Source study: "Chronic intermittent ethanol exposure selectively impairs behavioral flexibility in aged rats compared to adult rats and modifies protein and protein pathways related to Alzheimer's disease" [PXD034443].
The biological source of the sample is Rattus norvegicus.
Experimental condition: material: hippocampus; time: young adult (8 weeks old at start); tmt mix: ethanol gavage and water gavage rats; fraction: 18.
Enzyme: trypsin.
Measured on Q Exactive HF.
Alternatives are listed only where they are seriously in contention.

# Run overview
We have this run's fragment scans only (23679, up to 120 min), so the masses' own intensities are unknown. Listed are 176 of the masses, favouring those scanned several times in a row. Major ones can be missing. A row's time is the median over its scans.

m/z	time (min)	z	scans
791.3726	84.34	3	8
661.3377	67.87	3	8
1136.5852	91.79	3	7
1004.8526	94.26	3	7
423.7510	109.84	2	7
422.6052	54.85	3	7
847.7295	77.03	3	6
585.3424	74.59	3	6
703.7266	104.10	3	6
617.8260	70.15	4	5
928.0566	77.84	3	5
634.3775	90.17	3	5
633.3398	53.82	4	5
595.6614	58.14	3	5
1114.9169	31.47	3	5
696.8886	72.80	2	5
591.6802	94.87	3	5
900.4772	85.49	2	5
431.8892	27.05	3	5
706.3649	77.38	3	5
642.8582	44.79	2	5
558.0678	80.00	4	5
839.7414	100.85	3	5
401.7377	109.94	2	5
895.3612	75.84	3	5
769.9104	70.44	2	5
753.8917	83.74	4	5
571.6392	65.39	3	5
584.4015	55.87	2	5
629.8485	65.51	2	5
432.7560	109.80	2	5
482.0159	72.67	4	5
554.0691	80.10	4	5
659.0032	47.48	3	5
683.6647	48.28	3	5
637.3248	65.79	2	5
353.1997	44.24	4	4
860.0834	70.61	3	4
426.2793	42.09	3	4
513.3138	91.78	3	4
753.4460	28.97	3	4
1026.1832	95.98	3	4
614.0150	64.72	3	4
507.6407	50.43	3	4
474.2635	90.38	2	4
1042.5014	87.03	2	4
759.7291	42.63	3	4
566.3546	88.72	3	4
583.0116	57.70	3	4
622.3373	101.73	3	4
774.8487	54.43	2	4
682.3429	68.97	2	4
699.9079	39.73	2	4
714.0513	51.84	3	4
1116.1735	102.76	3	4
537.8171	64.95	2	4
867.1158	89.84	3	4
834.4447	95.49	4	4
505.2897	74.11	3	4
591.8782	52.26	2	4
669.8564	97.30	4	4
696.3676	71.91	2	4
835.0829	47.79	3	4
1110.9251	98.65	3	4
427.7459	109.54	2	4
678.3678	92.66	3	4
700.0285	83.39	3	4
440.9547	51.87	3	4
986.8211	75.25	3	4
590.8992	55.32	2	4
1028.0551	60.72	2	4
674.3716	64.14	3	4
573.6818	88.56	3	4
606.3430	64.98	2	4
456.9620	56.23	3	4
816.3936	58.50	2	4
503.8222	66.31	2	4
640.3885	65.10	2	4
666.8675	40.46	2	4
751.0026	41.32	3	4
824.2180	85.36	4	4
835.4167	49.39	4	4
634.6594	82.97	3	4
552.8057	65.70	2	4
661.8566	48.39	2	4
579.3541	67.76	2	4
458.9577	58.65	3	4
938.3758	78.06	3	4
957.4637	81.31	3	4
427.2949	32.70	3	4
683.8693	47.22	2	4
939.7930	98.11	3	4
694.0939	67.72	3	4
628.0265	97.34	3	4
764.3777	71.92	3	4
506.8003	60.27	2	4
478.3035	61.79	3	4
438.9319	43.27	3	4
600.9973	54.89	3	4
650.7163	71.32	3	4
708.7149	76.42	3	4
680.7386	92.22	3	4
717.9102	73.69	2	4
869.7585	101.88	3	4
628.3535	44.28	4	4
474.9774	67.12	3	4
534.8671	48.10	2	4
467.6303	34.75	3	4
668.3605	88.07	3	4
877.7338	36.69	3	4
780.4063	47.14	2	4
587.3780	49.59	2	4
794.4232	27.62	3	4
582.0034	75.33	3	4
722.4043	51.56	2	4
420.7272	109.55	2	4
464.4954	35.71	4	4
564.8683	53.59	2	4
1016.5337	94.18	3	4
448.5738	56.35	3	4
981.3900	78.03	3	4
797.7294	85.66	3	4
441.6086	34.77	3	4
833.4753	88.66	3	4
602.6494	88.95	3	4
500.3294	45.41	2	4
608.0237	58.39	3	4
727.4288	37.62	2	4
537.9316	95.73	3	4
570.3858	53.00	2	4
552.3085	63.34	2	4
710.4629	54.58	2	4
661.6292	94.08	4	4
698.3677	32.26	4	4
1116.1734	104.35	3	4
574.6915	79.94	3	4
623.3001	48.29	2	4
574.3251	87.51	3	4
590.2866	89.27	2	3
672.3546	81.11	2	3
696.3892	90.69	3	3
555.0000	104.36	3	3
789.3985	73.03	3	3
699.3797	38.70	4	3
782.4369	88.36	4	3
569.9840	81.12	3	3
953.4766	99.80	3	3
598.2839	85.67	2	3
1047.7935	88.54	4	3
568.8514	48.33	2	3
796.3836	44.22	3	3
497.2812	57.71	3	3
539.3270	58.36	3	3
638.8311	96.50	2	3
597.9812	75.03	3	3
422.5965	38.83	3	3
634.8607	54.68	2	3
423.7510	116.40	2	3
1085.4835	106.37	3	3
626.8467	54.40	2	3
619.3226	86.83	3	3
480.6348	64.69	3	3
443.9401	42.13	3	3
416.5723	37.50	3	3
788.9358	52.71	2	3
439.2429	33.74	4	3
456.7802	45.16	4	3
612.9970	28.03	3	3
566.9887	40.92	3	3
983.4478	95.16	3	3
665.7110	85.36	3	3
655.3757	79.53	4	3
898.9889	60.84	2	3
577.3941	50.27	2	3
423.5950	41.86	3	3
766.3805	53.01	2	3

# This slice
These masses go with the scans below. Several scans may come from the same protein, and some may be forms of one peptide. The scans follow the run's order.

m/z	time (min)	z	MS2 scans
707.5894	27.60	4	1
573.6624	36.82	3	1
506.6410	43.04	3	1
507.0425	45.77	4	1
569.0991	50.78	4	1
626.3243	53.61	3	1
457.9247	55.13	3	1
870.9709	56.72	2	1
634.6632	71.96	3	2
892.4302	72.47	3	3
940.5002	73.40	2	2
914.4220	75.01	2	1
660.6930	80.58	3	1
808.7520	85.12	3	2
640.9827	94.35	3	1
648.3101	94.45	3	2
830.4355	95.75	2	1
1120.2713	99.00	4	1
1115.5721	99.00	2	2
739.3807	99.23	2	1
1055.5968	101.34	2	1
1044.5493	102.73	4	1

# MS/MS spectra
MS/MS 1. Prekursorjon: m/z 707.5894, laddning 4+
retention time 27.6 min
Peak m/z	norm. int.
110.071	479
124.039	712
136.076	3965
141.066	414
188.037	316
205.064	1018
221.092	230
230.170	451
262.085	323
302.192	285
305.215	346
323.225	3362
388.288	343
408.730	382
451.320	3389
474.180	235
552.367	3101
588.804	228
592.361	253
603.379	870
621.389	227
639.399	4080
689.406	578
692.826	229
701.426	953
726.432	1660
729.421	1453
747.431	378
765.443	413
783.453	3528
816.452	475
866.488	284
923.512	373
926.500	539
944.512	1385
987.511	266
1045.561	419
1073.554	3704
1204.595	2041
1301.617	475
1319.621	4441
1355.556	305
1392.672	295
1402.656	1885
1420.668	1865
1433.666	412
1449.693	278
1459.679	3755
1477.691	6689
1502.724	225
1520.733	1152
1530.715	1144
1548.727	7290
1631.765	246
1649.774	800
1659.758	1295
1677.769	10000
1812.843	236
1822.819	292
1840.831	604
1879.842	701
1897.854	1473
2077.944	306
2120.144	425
Ion assignments:
ion	m/z
H immonium	110.071
Y immonium	136.076
GM[Oxidation] internal	205.064
YG internal	221.092
GM[Oxidation]G internal	262.085
cleaved tag	305.215
b5^2	408.730
y1	451.320
y2	552.367
b3	592.361
y3-H2O	621.389
y3	639.399
a4	701.426
y4	726.432
b4	729.421
y5-H2O	765.443
y5	783.453
b5	816.452
y6-CH4SO	866.488
y7-CH4SO	923.512
b6-H2O	926.500
b6	944.512
y7	987.511
a7	1045.561
b7	1073.554
b8	1204.595
b9-H2O	1301.617
b9	1319.621
a10	1392.672
b10-H2O	1402.656
b10	1420.668
a11	1449.693
b11-H2O	1459.679
b11	1477.691
a12	1520.733
b12-H2O	1530.715
b12	1548.727
a13	1649.774
b13-H2O	1659.758
b13	1677.769
a14	1812.843
b14-H2O	1822.819
b14	1840.831
b15-H2O	1879.842
b15	1897.854
ID: [TMTpro]-VSTHSQEMDTGAEYGM[Oxidation]GSSTK[TMTpro] (almost certain, 99%)

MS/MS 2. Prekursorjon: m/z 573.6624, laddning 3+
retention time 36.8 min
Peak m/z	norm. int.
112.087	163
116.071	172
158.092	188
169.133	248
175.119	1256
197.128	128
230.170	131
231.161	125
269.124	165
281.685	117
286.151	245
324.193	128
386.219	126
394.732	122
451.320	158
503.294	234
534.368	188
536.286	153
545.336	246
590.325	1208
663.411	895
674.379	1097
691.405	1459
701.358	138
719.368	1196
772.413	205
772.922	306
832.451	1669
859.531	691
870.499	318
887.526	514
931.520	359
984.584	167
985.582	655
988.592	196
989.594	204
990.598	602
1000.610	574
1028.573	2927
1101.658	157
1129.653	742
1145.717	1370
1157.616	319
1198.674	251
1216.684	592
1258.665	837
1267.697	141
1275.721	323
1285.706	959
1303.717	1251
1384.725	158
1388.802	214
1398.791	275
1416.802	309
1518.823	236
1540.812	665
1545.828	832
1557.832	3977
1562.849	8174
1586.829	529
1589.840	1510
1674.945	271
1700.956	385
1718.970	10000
Ion assignments:
ion	m/z
R-NH3 immonium	112.087
y1-NH3	158.092
y1	175.119
b1^2	231.161
b2^2	281.685
y2-NH3	286.151
b4-NH3^2	386.219
b4^2	394.732
y4	503.294
a2	534.368
b2-NH3	545.336
y5	590.325
a3	663.411
b3-NH3	674.379
b3	691.405
y6-H2O	701.358
y6	719.368
y7	832.451
a5	859.531
b5-NH3	870.499
b5	887.526
y8	931.520
b6	1000.610
y9	1028.573
a7	1101.658
b7	1129.653
y10	1157.616
b8-H2O	1198.674
b8	1216.684
y11	1258.665
a9	1275.721
b9-H2O	1285.706
b9	1303.717
a10	1388.802
b10-H2O	1398.791
b10	1416.802
precursor	1718.970
ID: [TMTpro]-RTEPVLESSLQR (almost certain, 99%)

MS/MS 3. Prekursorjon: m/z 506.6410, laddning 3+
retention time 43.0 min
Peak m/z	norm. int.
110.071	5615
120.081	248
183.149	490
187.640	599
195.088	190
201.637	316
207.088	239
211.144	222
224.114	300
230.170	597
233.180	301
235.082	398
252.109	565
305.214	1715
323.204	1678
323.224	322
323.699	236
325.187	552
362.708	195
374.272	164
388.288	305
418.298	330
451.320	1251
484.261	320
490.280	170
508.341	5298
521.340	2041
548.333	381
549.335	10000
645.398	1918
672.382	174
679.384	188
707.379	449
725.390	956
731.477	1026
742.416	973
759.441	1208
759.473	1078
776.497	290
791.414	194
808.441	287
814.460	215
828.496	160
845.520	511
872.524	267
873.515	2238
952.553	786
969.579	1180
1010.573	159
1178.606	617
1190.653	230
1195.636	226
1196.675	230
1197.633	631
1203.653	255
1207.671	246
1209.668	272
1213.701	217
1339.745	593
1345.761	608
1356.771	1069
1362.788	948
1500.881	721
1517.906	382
Ion assignments:
ion	m/z
H immonium	110.071
F immonium	120.081
PI-CO internal	183.149
HG internal	195.088
PI internal	211.144
NH-CO internal	224.114
NH internal	252.109
cleaved tag	305.214
y3^2	323.204
PIN internal	325.187
a1	374.272
y1	451.320
y2	508.341
a2	521.340
b2	549.335
y3	645.398
a4	731.477
y4-NH3	742.416
y4	759.441
b4	759.473
a5	845.520
y5	872.524
b5	873.515
y6-NH3	952.553
y6	969.579
b6	1010.573
precursor	1517.906
ID: [TMTpro]-PFPINHGK[TMTpro] (almost certain, 99%)

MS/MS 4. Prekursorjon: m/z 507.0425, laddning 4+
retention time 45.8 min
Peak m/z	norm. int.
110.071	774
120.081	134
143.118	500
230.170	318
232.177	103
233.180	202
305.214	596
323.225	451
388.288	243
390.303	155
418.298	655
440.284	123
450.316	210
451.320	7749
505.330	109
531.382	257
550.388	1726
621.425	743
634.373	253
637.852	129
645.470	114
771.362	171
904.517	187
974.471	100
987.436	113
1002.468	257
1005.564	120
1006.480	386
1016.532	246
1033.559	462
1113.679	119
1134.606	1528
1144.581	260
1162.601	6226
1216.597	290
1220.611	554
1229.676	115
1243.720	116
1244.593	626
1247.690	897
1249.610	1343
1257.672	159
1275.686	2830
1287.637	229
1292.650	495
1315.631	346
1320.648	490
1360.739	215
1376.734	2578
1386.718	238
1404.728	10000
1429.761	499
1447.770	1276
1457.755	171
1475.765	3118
Ion assignments:
ion	m/z
cleaved tag	305.214
a1	390.303
b1	418.298
y1	451.320
b2	505.330
y2	550.388
y3	621.425
b3	634.373
b5	904.517
a6	1005.564
b6-NH3	1016.532
b6	1033.559
a7	1134.606
b7-H2O	1144.581
b7	1162.601
a8	1247.690
b8-H2O	1257.672
b8	1275.686
a9	1376.734
b9-H2O	1386.718
b9	1404.728
a10	1447.770
b10-H2O	1457.755
b10	1475.765
ID: [TMTpro]-ISENREEIEAVK[TMTpro] (almost certain, 99%)

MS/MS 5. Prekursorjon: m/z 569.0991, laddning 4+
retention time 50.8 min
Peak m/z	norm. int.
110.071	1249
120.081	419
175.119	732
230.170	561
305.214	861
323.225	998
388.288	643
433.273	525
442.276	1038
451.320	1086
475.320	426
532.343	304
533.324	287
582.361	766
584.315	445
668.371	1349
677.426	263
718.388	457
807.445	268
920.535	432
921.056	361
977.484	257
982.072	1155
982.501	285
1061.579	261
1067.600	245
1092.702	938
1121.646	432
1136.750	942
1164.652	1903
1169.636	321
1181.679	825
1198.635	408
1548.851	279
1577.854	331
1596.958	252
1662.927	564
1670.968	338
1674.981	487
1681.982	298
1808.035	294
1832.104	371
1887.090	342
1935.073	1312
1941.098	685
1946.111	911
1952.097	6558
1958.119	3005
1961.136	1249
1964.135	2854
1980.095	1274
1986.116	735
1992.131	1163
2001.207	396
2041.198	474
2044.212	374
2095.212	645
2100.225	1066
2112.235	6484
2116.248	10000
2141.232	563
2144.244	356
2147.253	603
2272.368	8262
Ion assignments:
ion	m/z
F immonium	120.081
y1	175.119
cleaved tag	305.214
b1	433.273
y4	442.276
b2	532.343
y6	668.371
y7-NH3	807.445
y8-NH3	920.535
y13^2	921.056
y9-NH3	1067.600
b4	1092.702
y10-NH3	1164.652
y10	1181.679
y11-NH3	1596.958
b10	1832.104
ID: [TMTpro]-QVQK[TMTpro]PFLRPELGPR (highly likely, 90%)

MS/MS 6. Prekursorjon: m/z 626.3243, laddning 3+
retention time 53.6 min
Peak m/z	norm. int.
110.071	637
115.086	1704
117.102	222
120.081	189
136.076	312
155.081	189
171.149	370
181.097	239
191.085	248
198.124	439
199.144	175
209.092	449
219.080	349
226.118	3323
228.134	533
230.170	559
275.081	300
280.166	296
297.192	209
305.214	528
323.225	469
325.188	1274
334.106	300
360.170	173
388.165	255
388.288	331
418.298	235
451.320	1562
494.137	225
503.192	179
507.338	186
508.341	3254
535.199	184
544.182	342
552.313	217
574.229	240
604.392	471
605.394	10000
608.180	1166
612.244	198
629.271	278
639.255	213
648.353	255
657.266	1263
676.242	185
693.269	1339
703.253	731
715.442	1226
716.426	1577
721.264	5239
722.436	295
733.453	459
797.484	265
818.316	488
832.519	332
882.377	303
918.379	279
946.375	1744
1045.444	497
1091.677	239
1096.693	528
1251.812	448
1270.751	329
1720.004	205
Ion assignments:
ion	m/z
b2-CH4SO	155.081
VV-CO internal	171.149
a2	191.085
PQ-CO internal	198.124
VV internal	199.144
b2	219.080
PQ internal	226.118
QV internal	228.134
C[Carbamidomethyl]GG internal	275.081
cleaved tag	305.214
PQV internal	325.188
b3	334.106
C[Carbamidomethyl]GGL internal	388.165
y1	451.320
b4	494.137
y2	508.341
b6-CH4SO	544.182
PQVVQ internal	552.313
y3	605.394
b6	608.180
b7-CH4SO	657.266
a7	693.269
b7-H2O	703.253
y4-H2O	715.442
y4-NH3	716.426
b7	721.264
y4	733.453
b8	818.316
y5	832.519
b9-CH4SO	882.377
a9	918.379
b9	946.375
b10	1045.444
ID: M[Oxidation]ADC[Carbamidomethyl]GGLPQVVQPGK[TMTpro] (almost certain, 99%)

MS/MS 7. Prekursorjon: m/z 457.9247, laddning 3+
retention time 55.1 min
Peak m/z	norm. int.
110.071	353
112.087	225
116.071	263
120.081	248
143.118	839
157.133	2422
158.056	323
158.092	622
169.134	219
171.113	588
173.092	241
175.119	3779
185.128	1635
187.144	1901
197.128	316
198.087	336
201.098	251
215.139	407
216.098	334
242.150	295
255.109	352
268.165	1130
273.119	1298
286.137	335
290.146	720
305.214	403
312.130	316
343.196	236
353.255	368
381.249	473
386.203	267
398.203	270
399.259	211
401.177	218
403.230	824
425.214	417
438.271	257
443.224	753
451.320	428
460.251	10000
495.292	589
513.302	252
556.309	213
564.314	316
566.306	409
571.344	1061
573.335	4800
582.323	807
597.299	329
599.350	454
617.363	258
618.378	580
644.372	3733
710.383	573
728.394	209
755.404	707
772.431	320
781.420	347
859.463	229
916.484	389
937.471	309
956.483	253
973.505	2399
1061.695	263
Ion assignments:
ion	m/z
R-NH3 immonium	112.087
LG-CO internal	143.118
a2	157.133
y1-NH3	158.092
LG internal	171.113
AT internal	173.092
y1	175.119
b2	185.128
TL-CO internal	187.144
TL-H2O internal	197.128
SQ-H2O internal	198.087
TL internal	215.139
SQ internal	216.098
ALG internal	242.150
b3-H2O	268.165
y2-NH3	273.119
GLD internal	286.137
y2	290.146
ATLG internal	343.196
b4-H2O	381.249
y3-NH3	386.203
b4	399.259
y3	403.230
b5-H2O	438.271
y4-NH3	443.224
y4	460.251
b6-H2O	495.292
b6	513.302
y5-NH3	556.309
y5	573.335
b7-H2O	582.323
y6	644.372
b8-H2O	710.383
b8	728.394
y7-NH3	755.404
y7	772.431
b9-H2O	781.420
y8	859.463
y9	916.484
y10-NH3	956.483
y10	973.505
ID: LATLGGSQALGLDR (almost certain, 99%)

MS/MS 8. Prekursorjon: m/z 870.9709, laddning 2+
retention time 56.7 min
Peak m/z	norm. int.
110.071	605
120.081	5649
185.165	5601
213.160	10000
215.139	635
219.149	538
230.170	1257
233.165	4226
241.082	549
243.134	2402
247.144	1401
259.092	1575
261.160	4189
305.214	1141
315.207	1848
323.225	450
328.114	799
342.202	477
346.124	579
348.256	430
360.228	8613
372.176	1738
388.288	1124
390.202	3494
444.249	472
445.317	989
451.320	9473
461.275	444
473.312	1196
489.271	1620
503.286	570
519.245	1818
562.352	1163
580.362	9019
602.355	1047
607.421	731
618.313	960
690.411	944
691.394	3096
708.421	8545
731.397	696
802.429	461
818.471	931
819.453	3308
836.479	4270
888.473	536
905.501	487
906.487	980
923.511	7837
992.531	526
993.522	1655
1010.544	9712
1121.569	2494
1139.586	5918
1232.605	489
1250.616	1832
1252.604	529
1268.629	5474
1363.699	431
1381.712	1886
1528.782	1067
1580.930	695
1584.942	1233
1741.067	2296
Ion assignments:
ion	m/z
F immonium	120.081
a2	185.165
b2	213.160
LE-CO internal	215.139
VF-CO internal	219.149
FL-CO internal	233.165
EE-H2O internal	241.082
LE internal	243.134
VF internal	247.144
EE internal	259.092
FL internal	261.160
cleaved tag	305.214
EES-H2O internal	328.114
EES internal	346.124
b3	360.228
LEE internal	372.176
FLE internal	390.202
a4	445.317
y1	451.320
b4	473.312
VFLE internal	489.271
FLEE internal	519.245
y2-H2O	562.352
y2	580.362
b5	602.355
y3-H2O	690.411
y3-NH3	691.394
y3	708.421
b6	731.397
y4-H2O	818.471
y4-NH3	819.453
y4	836.479
y5-H2O	905.501
y5-NH3	906.487
y5	923.511
y6-H2O	992.531
y6-NH3	993.522
y6	1010.544
y7-H2O	1121.569
y7	1139.586
y8-H2O	1250.616
y8	1268.629
y9-H2O	1363.699
y9	1381.712
y10	1528.782
ID: IVFLEESSQQEK[TMTpro] (almost certain, 99%)

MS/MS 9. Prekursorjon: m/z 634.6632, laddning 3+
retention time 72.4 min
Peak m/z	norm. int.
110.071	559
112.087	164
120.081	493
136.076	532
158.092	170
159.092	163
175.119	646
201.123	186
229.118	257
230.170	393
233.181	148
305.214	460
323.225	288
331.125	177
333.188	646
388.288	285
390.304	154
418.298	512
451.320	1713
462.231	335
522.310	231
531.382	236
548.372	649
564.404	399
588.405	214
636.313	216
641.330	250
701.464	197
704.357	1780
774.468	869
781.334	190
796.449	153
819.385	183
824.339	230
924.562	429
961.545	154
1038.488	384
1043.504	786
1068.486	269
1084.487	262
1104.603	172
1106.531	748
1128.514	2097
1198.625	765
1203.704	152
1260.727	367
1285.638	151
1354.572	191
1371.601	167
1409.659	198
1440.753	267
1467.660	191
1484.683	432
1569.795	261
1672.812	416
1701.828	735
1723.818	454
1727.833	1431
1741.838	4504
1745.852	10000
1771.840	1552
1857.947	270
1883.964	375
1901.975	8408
Ion assignments:
ion	m/z
R-NH3 immonium	112.087
y1-NH3	158.092
y1	175.119
cleaved tag	305.214
y3	333.188
a1	390.304
b1	418.298
y4	462.231
b2	531.382
b3	588.405
y6	704.357
b5	796.449
y7	819.385
y10	1106.531
b9	1198.625
y13-NH3	1354.572
y13	1371.601
b11	1440.753
y14-NH3	1467.660
y14	1484.683
b12	1569.795
precursor	1901.975
ID: [TMTpro]-ILGADTSVDLEETGR + a sodium ion in place of a proton (+21.982 Da) (site open) (highly likely, 90%)

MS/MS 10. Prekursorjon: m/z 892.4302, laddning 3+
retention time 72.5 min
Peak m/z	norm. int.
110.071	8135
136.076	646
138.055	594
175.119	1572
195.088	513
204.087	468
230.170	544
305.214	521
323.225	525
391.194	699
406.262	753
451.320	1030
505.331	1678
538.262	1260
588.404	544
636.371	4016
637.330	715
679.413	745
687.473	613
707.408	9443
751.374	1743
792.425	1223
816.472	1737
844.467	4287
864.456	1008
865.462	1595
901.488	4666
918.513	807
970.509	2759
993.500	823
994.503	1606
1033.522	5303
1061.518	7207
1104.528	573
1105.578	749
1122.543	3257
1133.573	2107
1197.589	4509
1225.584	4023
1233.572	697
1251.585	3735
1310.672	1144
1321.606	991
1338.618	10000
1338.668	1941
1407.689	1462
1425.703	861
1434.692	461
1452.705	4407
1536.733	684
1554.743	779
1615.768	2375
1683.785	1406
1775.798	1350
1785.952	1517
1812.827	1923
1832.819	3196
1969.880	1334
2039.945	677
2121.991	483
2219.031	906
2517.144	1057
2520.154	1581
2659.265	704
Ion assignments:
ion	m/z
H immonium	110.071
Y immonium	136.076
y1	175.119
HG internal	195.088
cleaved tag	305.214
y3	391.194
b1	406.262
b2	505.331
y4	538.262
b3	636.371
y5	637.330
a4	679.413
b4	707.408
y6	751.374
a5	816.472
b5	844.467
y7	864.456
b6	901.488
y8	993.500
a7	1033.522
b7	1061.518
y9-H2O	1104.528
y9	1122.543
y10-H2O	1233.572
y10	1251.585
y11	1338.618
ID: [TMTpro]-TVMAHGC[Carbamidomethyl]YLSEEELNVFSER (almost certain, 99%)

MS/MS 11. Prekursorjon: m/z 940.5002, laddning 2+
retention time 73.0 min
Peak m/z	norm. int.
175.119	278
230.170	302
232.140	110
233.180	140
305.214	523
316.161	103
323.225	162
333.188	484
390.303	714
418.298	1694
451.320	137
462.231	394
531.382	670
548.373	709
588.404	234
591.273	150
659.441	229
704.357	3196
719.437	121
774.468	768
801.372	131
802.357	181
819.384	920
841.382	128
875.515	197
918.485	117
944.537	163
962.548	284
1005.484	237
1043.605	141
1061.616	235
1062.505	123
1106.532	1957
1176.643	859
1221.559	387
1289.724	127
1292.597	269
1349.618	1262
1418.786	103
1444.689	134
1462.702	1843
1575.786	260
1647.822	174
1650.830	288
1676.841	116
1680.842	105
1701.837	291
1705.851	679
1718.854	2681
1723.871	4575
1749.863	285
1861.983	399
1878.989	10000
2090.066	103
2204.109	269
Relative to scan 9, this peptide measures about 21.98 Da lighter. Recurring here: that scan's b2, b3, y1, y3, y4, y6, y7 and y10. Moved by the same mass: that scan's b5 to 774.468, b9 to 1176.643, y13 to 1349.618, y14 to 1462.702.
Ion assignments:
ion	m/z
y1	175.119
y2	232.140
cleaved tag	305.214
y3-NH3	316.161
y3	333.188
a1	390.303
b1	418.298
y4	462.231
b2	531.382
b3	588.404
y5	591.273
b4	659.441
y6	704.357
b5	774.468
y7-H2O	801.372
y7-NH3	802.357
y7	819.384
b6	875.515
b7-H2O	944.537
b7	962.548
y9	1005.484
b8-H2O	1043.605
b8	1061.616
y10	1106.532
b9	1176.643
y11	1221.559
b10	1289.724
y12	1292.597
y13	1349.618
y14-H2O	1444.689
y14	1462.702
ID: [TMTpro]-ILGADTSVDLEETGR (almost certain, 99%)

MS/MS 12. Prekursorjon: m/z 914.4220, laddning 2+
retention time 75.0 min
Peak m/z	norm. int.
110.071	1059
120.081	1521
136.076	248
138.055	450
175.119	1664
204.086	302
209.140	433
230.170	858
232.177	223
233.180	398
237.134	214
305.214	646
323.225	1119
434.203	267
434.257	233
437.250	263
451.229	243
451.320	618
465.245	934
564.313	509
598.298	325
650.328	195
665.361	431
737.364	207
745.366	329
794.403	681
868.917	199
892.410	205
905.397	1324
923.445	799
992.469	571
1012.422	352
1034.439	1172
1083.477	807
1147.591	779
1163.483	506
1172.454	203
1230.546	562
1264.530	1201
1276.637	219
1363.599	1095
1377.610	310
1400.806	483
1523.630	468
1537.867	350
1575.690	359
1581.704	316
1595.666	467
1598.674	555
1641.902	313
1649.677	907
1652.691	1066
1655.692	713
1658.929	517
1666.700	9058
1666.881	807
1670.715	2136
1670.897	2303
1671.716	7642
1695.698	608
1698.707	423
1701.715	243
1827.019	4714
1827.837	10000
Ion assignments:
ion	m/z
F immonium	120.081
y1	175.119
cleaved tag	305.214
y3-NH3	434.203
a1	437.250
y3	451.229
b1	465.245
b2	564.313
y4	598.298
b3	665.361
y5	745.366
b4	794.403
y6	905.397
b5	923.445
y7	1034.439
b6	1083.477
y8	1163.483
b7	1230.546
y9	1264.530
y10	1363.599
b8	1377.610
precursor	1827.837
ID: [TMTpro]-C[Carbamidomethyl]VTEEC[Carbamidomethyl]FFFER (almost certain, 99%)

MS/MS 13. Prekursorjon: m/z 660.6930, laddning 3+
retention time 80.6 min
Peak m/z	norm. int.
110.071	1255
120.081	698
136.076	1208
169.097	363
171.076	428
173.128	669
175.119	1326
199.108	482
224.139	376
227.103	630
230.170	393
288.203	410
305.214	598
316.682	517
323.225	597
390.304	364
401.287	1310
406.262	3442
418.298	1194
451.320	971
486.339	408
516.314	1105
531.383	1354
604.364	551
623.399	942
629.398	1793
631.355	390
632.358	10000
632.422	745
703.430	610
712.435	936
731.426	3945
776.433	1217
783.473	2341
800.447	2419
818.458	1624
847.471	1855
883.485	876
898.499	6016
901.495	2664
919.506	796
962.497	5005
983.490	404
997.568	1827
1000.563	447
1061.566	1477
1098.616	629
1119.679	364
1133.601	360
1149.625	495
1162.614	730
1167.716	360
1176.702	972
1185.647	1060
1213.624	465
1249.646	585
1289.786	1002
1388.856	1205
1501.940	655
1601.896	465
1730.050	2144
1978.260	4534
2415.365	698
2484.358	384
Ion assignments:
ion	m/z
y1	175.119
PE-CO internal	199.108
PE internal	227.103
y2	288.203
cleaved tag	305.214
y3	401.287
b1	406.262
y4	516.314
a3	604.364
y5	629.398
b3	632.358
a4	703.430
y6-CH4SO	712.435
b4	731.426
y6	776.433
y7-CH4SO	783.473
b5-H2O	800.447
b5	818.458
y7	847.471
y8-CH4SO	898.499
b6-H2O	901.495
b6	919.506
y8	962.497
y9-CH4SO	997.568
b7-H2O	1000.563
y9	1061.566
y10-CH4SO	1098.616
b8	1133.601
y10	1162.614
y11-CH4SO	1185.647
y11	1249.646
ID: [TMTpro]-TPEVSTVDAM[Oxidation]LDLIR (almost certain, 99%)

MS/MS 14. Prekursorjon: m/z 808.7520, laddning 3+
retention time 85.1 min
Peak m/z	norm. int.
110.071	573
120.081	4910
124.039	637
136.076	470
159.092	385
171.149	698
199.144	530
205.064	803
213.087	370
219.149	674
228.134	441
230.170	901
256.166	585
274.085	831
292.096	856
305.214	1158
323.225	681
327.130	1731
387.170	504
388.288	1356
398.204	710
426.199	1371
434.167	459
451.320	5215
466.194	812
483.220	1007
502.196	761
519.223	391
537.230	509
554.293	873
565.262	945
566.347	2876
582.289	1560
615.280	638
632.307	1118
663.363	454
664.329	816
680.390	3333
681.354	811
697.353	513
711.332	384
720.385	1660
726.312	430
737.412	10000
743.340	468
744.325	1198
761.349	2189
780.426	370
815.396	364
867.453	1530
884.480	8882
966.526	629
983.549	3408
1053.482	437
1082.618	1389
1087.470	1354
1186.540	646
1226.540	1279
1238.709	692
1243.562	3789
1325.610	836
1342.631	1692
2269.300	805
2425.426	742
Ion assignments:
ion	m/z
F immonium	120.081
VV-CO internal	171.149
VV internal	199.144
b2	205.064
PD internal	213.087
LN internal	228.134
VGV internal	256.166
b3-H2O	274.085
b3	292.096
cleaved tag	305.214
PDN internal	327.130
b4-H2O	387.170
PDNV internal	426.199
FGND internal	434.167
y1	451.320
PDNVG internal	483.220
b5-NH3	502.196
b5	519.223
y2	566.347
PDNVGV internal	582.289
b6-NH3	615.280
b6	632.307
y3-NH3	663.363
y3	680.390
b7-CH4SO	697.353
y4-NH3	720.385
y4	737.412
b7-H2O	743.340
b7-NH3	744.325
b7	761.349
y5-NH3	867.453
y5	884.480
y6-NH3	966.526
y6	983.549
y7	1082.618
b10	1087.470
b11	1186.540
b12-NH3	1226.540
y9	1238.709
b12	1243.562
b13-NH3	1325.610
b13	1342.631
ID: GM[Oxidation]SLNLEPDNVGVVVFGNDK[TMTpro] (almost certain, 99%)

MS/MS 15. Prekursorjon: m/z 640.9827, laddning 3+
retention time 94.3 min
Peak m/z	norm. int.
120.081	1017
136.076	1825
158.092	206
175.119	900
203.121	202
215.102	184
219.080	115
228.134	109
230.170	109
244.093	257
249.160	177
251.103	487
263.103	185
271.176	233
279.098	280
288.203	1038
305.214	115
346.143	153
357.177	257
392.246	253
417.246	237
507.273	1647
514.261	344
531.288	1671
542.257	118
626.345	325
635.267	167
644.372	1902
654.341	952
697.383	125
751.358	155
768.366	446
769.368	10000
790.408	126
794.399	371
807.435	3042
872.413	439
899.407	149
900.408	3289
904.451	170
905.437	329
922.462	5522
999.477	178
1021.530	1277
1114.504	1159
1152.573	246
Ion assignments:
ion	m/z
F immonium	120.081
Y immonium	136.076
y1-NH3	158.092
y1	175.119
VD internal	215.102
LN internal	228.134
NE internal	244.093
DY-CO internal	251.103
DF internal	263.103
y2-NH3	271.176
DY internal	279.098
y2	288.203
cleaved tag	305.214
DMV internal	346.143
LNE internal	357.177
b1	392.246
y3	417.246
b2	507.273
y4-NH3	514.261
y4	531.288
a3	626.345
y5	644.372
b3	654.341
b4-H2O	751.358
b4	769.368
y6-NH3	790.408
y6	807.435
a5	872.413
b5	900.408
y7-H2O	904.451
y7-NH3	905.437
y7	922.462
b6	999.477
y8	1021.530
b7	1114.504
y9	1152.573
ID: [TMTpro]-SDFDMVDYLNELR (almost certain, 99%)

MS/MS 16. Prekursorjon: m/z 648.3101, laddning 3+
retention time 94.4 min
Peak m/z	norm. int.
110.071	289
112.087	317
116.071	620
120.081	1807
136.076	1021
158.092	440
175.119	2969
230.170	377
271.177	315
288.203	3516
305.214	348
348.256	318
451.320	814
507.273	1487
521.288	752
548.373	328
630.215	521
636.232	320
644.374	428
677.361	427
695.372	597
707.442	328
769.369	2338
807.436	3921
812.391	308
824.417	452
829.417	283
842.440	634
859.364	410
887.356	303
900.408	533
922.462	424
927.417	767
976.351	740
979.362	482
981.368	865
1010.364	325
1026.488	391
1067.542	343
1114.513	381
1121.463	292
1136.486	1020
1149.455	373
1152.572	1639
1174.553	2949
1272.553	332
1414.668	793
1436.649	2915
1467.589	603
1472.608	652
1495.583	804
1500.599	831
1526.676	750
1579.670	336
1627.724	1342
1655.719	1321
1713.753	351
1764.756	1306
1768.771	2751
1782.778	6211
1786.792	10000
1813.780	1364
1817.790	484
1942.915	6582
Relative to scan 15, the neutral mass is about 21.98 Da heavier. Shared peaks include scan 15's b2, b4, b5, y1, y2, y5 and y6. Moved by the same mass: scan 15's b7 to 1136.486, y9 to 1174.553.
Ion assignments:
ion	m/z
R-NH3 immonium	112.087
F immonium	120.081
Y immonium	136.076
y1-NH3	158.092
y1	175.119
y2-NH3	271.177
y2	288.203
cleaved tag	305.214
b2	507.273
y5	644.374
b4	769.369
y6	807.436
b5	900.408
y7-NH3	927.417
y8-NH3	1026.488
b7	1136.486
y9	1174.553
y10-NH3	1272.553
y11	1436.649
b10	1526.676
a11	1627.724
b11	1655.719
precursor	1942.915
ID: [TMTpro]-SDFDMVDYLNELR and a sodium ion in place of a proton (+21.982 Da), position not fixed by the fragments (highly likely, 90%)

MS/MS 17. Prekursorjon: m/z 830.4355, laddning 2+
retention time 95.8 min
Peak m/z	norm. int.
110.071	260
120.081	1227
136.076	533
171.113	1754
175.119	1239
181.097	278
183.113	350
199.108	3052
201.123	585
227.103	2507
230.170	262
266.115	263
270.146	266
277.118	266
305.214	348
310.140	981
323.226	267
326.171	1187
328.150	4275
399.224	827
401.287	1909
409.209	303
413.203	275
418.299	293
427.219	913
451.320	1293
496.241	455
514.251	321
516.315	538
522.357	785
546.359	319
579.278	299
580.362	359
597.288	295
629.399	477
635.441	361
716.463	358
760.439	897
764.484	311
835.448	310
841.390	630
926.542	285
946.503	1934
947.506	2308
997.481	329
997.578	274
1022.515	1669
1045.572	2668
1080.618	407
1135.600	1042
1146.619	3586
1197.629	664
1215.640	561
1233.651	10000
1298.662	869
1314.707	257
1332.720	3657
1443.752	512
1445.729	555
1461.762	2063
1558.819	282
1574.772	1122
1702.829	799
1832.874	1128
Relative to scan 13, the neutral mass is about 320.20 Da lighter. Recurring here: scan 13's y1, y3, y4 and y5.
Ion assignments:
ion	m/z
a2	171.113
y1	175.119
b2-H2O	181.097
TV-H2O internal	183.113
b2	199.108
TV internal	201.123
PE internal	227.103
b3-H2O	310.140
PEV internal	326.171
b3	328.150
a4	399.224
y3	401.287
b4-H2O	409.209
PEVS internal	413.203
b4	427.219
b5-H2O	496.241
b5	514.251
y4	516.315
b6-H2O	597.288
y5	629.399
y6	760.439
y8	946.503
y8 isotope	947.506
y9	1045.572
y10	1146.619
y11-H2O	1215.640
y11	1233.651
y12-H2O	1314.707
y12	1332.720
y13-H2O	1443.752
y13	1461.762
y14	1558.819
ID: TPEVSTVDAMLDLIR (almost certain, 99%)

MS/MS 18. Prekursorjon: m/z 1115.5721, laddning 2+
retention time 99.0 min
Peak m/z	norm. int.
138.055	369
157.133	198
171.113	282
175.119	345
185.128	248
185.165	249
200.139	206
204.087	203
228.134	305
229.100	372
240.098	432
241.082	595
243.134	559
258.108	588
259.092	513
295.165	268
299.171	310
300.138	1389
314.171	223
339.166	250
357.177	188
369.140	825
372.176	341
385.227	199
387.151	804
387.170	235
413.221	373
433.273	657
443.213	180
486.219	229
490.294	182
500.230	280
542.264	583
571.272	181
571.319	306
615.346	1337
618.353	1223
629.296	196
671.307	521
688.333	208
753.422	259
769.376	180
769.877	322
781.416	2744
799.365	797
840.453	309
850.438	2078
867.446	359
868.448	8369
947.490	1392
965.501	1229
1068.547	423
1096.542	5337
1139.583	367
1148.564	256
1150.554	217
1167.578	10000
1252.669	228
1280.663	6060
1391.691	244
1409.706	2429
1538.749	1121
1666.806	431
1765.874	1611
Ion assignments:
ion	m/z
AI-CO internal	157.133
VA internal	171.113
AI internal	185.128
QV-CO internal	200.139
QV internal	228.134
PM internal	229.100
EQ-H2O internal	240.098
EE-H2O internal	241.082
IE internal	243.134
EQ internal	258.108
EE internal	259.092
y2	295.165
QVA internal	299.171
PMA internal	300.138
AIE internal	314.171
EQV-H2O internal	339.166
EQV internal	357.177
EEQ-H2O internal	369.140
IEE internal	372.176
EEQ internal	387.151
SPMA internal	387.170
PMAI internal	413.221
b1	433.273
AIEE internal	443.213
EEQV internal	486.219
b2	490.294
PMAIE internal	542.264
b3	618.353
PMAIEE internal	671.307
a4	753.422
b4	781.416
a5	840.453
b5-H2O	850.438
b5	868.448
b6-H2O	947.490
b6	965.501
a7	1068.547
b7	1096.542
a8	1139.583
b8-NH3	1150.554
b8	1167.578
a9	1252.669
b9	1280.663
b10-H2O	1391.691
b10	1409.706
b11	1538.749
b12	1666.806
b13	1765.874
ID: [TMTpro]-QGQYSPMAIEEQVAVIY (almost certain, 99%)

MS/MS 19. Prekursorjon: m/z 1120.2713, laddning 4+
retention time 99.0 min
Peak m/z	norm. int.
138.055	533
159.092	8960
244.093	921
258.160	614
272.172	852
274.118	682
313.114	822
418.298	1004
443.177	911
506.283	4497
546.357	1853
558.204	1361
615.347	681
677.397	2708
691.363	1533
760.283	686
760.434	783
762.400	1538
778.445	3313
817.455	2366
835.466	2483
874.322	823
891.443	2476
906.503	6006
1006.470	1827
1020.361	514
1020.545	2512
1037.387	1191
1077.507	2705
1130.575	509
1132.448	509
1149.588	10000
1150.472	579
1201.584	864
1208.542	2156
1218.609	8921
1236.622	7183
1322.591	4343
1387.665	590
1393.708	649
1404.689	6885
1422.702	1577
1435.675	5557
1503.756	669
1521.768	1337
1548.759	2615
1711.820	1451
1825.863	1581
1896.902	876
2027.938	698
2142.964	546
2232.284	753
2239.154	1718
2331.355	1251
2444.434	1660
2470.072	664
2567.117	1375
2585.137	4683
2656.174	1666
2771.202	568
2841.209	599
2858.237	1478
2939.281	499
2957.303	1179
Ion assignments:
ion	m/z
W immonium	159.092
NE internal	244.093
y2	272.172
SW internal	274.118
b1	418.298
PTED internal	443.177
y4	506.283
b2	546.357
PTEDD internal	558.204
b3	677.397
y6	691.363
b4-H2O	760.434
y7	762.400
b4	778.445
b5-H2O	817.455
b5	835.466
y8	891.443
b6	906.503
y9	1006.470
b7	1020.545
y10	1077.507
b8	1149.588
y11	1208.542
b9-H2O	1218.609
b9	1236.622
y12	1322.591
b10-H2O	1404.689
b10	1422.702
y13	1435.675
b11-H2O	1503.756
b11	1521.768
y14	1548.759
y15	1711.820
y16	1825.863
y17	1896.902
y18	2027.938
y19	2142.964
y22-H2O	2470.072
y23-H2O	2567.117
y23	2585.137
y24	2656.174
y25	2771.202
y26-NH3	2841.209
y26	2858.237
y27-H2O	2939.281
y27	2957.303
ID: [TMTpro]-LQMTGANESWVVSDAPTEDDMANYILNMADEAGQPHRP (almost certain, 99%)

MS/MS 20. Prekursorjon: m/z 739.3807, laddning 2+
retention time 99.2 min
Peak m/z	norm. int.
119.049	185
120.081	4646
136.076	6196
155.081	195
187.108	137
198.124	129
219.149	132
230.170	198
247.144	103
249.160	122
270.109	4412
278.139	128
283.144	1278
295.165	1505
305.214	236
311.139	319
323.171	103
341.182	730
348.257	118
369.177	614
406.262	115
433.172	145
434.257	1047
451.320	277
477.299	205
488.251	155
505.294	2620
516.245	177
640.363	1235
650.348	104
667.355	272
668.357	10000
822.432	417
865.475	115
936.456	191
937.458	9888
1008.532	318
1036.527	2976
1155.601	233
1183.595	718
Ion assignments:
ion	m/z
F immonium	120.081
Y immonium	136.076
PG internal	155.081
VF-CO internal	219.149
VF internal	247.144
PGD internal	270.109
FY-CO internal	283.144
y2	295.165
cleaved tag	305.214
FY internal	311.139
PGDV internal	369.177
a1	406.262
YPGD internal	433.172
b1	434.257
a2	477.299
b2	505.294
PGDVF internal	516.245
a3	640.363
b3-H2O	650.348
b3	668.357
b5	822.432
b6	937.458
a7	1008.532
b7	1036.527
a8	1155.601
b8	1183.595
ID: [TMTpro]-EAYPGDVFYL (almost certain, 99%)

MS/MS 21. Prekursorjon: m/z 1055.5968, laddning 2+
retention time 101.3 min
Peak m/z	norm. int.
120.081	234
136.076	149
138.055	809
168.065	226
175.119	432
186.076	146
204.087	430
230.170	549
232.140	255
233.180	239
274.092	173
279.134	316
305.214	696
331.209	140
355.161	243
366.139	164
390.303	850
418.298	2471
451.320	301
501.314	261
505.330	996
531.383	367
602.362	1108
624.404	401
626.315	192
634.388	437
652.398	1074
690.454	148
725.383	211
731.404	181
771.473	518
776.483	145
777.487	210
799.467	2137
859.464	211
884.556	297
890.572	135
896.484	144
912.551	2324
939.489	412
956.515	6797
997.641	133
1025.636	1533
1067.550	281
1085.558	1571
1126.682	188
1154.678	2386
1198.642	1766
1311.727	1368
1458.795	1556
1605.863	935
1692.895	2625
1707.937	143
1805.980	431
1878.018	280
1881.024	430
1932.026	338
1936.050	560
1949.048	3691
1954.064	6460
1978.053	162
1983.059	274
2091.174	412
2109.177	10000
Ion assignments:
ion	m/z
F immonium	120.081
y1	175.119
y2	232.140
cleaved tag	305.214
y3	331.209
EPGA internal	355.161
a1	390.303
b1	418.298
y5	501.314
b2	505.330
y6	602.362
a3	624.404
b3-H2O	634.388
b3	652.398
y7	731.404
a4	771.473
b4	799.467
y9	859.464
a5	884.556
b5	912.551
y10-NH3	939.489
y10	956.515
a6	997.641
b6	1025.636
y11-H2O	1067.550
y11	1085.558
a7	1126.682
b7	1154.678
y12	1198.642
y13	1311.727
y14	1458.795
y15	1605.863
y16	1692.895
ID: [TMTpro]-LSFFLLEPGAETGLVGR (almost certain, 99%)

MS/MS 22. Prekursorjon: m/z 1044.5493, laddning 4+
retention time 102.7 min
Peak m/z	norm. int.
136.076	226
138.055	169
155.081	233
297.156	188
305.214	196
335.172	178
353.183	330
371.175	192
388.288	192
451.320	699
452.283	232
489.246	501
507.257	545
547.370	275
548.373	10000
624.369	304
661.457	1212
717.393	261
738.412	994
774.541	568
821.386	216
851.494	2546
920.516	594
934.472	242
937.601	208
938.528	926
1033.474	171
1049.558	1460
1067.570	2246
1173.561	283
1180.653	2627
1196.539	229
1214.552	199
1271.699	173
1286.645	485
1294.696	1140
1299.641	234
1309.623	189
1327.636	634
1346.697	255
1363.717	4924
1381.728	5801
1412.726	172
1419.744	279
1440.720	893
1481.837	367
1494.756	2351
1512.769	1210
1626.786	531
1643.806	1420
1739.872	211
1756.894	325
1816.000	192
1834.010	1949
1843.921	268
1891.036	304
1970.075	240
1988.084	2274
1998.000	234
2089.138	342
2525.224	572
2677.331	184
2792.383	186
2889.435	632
Ion assignments:
ion	m/z
Y immonium	136.076
PG internal	155.081
cleaved tag	305.214
TPGP internal	353.183
PIC[Carbamidomethyl] internal	371.175
y1	451.320
b1	452.283
PGPPGT internal	507.257
y2	548.373
b3	624.369
y3	661.457
b4	738.412
y4	774.541
b5	851.494
b6-H2O	920.516
y5	937.601
b6	938.528
b7-H2O	1049.558
b7	1067.570
b8	1180.653
y8	1271.699
b9	1294.696
b10-H2O	1363.717
b10	1381.728
y10	1481.837
b11-H2O	1494.756
b11	1512.769
b12-NH3	1626.786
b12	1643.806
b13-NH3	1739.872
b13	1756.894
y14-H2O	1816.000
y14	1834.010
b14	1843.921
y15	1891.036
y16-H2O	1970.075
y16	1988.084
b16-H2O	1998.000
y17	2089.138
b24-NH3	2677.331
ID: [TMTpro]-FTANISELNSMMLSTAATPGPPGTPIC[Carbamidomethyl]SSYLIPK[TMTpro] (almost certain, 99%)

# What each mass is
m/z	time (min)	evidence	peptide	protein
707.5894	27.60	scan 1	[TMTpro]-VSTHSQEMDTGAEYGM[Oxidation]GSSTK[TMTpro]	Tnik
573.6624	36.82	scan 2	[TMTpro]-RTEPVLESSLQR	Tnik
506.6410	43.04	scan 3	[TMTpro]-PFPINHGK[TMTpro]	Uchl3
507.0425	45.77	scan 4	[TMTpro]-ISENREEIEAVK[TMTpro]	Gda
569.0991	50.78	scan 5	[TMTpro]-QVQK[TMTpro]PFLRPELGPR	Ube4b
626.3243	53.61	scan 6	M[Oxidation]ADC[Carbamidomethyl]GGLPQVVQPGK[TMTpro]	Ndrg3
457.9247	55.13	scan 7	LATLGGSQALGLDR	Gda
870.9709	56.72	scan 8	IVFLEESSQQEK[TMTpro]	Gda
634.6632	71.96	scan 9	[TMTpro]-ILGADTSVDLEETGR and a sodium ion in place of a proton (+21.982 Da), position not fixed by the fragments	Atp5f1a
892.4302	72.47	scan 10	[TMTpro]-TVMAHGC[Carbamidomethyl]YLSEEELNVFSER	Gda
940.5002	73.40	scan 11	[TMTpro]-ILGADTSVDLEETGR	Atp5f1a
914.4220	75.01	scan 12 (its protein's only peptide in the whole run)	[TMTpro]-C[Carbamidomethyl]VTEEC[Carbamidomethyl]FFFER	Fgf2 (rests on one peptide)
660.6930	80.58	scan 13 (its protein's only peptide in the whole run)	[TMTpro]-TPEVSTVDAM[Oxidation]LDLIR	Slc1a1 (rests on one peptide)
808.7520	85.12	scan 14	GM[Oxidation]SLNLEPDNVGVVVFGNDK[TMTpro]	Atp5f1a
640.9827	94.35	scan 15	[TMTpro]-SDFDMVDYLNELR	Kpnb1
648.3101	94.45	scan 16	[TMTpro]-SDFDMVDYLNELR with a sodium ion in place of a proton (+21.982 Da); the site is not settled	Kpnb1
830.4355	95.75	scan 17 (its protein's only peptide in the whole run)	TPEVSTVDAMLDLIR	Slc1a1 (rests on one peptide)
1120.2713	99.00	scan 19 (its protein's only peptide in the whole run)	[TMTpro]-LQMTGANESWVVSDAPTEDDMANYILNMADEAGQPHRP	Rnf141 (rests on one peptide)
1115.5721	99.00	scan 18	[TMTpro]-QGQYSPMAIEEQVAVIY	Atp5f1a
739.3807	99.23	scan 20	[TMTpro]-EAYPGDVFYL	Atp5f1a
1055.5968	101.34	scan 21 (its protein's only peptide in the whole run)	[TMTpro]-LSFFLLEPGAETGLVGR	Pcdhgc3 (rests on one peptide)
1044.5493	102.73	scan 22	[TMTpro]-FTANISELNSMMLSTAATPGPPGTPIC[Carbamidomethyl]SSYLIPK[TMTpro]	Grm5

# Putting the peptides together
- Scans 1 and 2: 2 peptides of non-specific serine/threonine protein kinase (Tnik, A0A0G2K490). These scans cover residues 713-724 and 950-970 of its 1360 residues.
- Scans 4, 7, 8 and 10: 4 peptides of Guanine deaminase (Gda, Q9WTT6). These scans cover residues 42-53, 241-252, 275-294 and 371-384 of its 454 residues.
- Scans 9, 11, 14, 18 and 20: 4 peptides of ATP synthase F(1) complex subunit alpha, mitochondrial (Atp5f1a, P15999). These scans cover residues 59-73, 104-123, 335-344 and 473-489 of its 553 residues.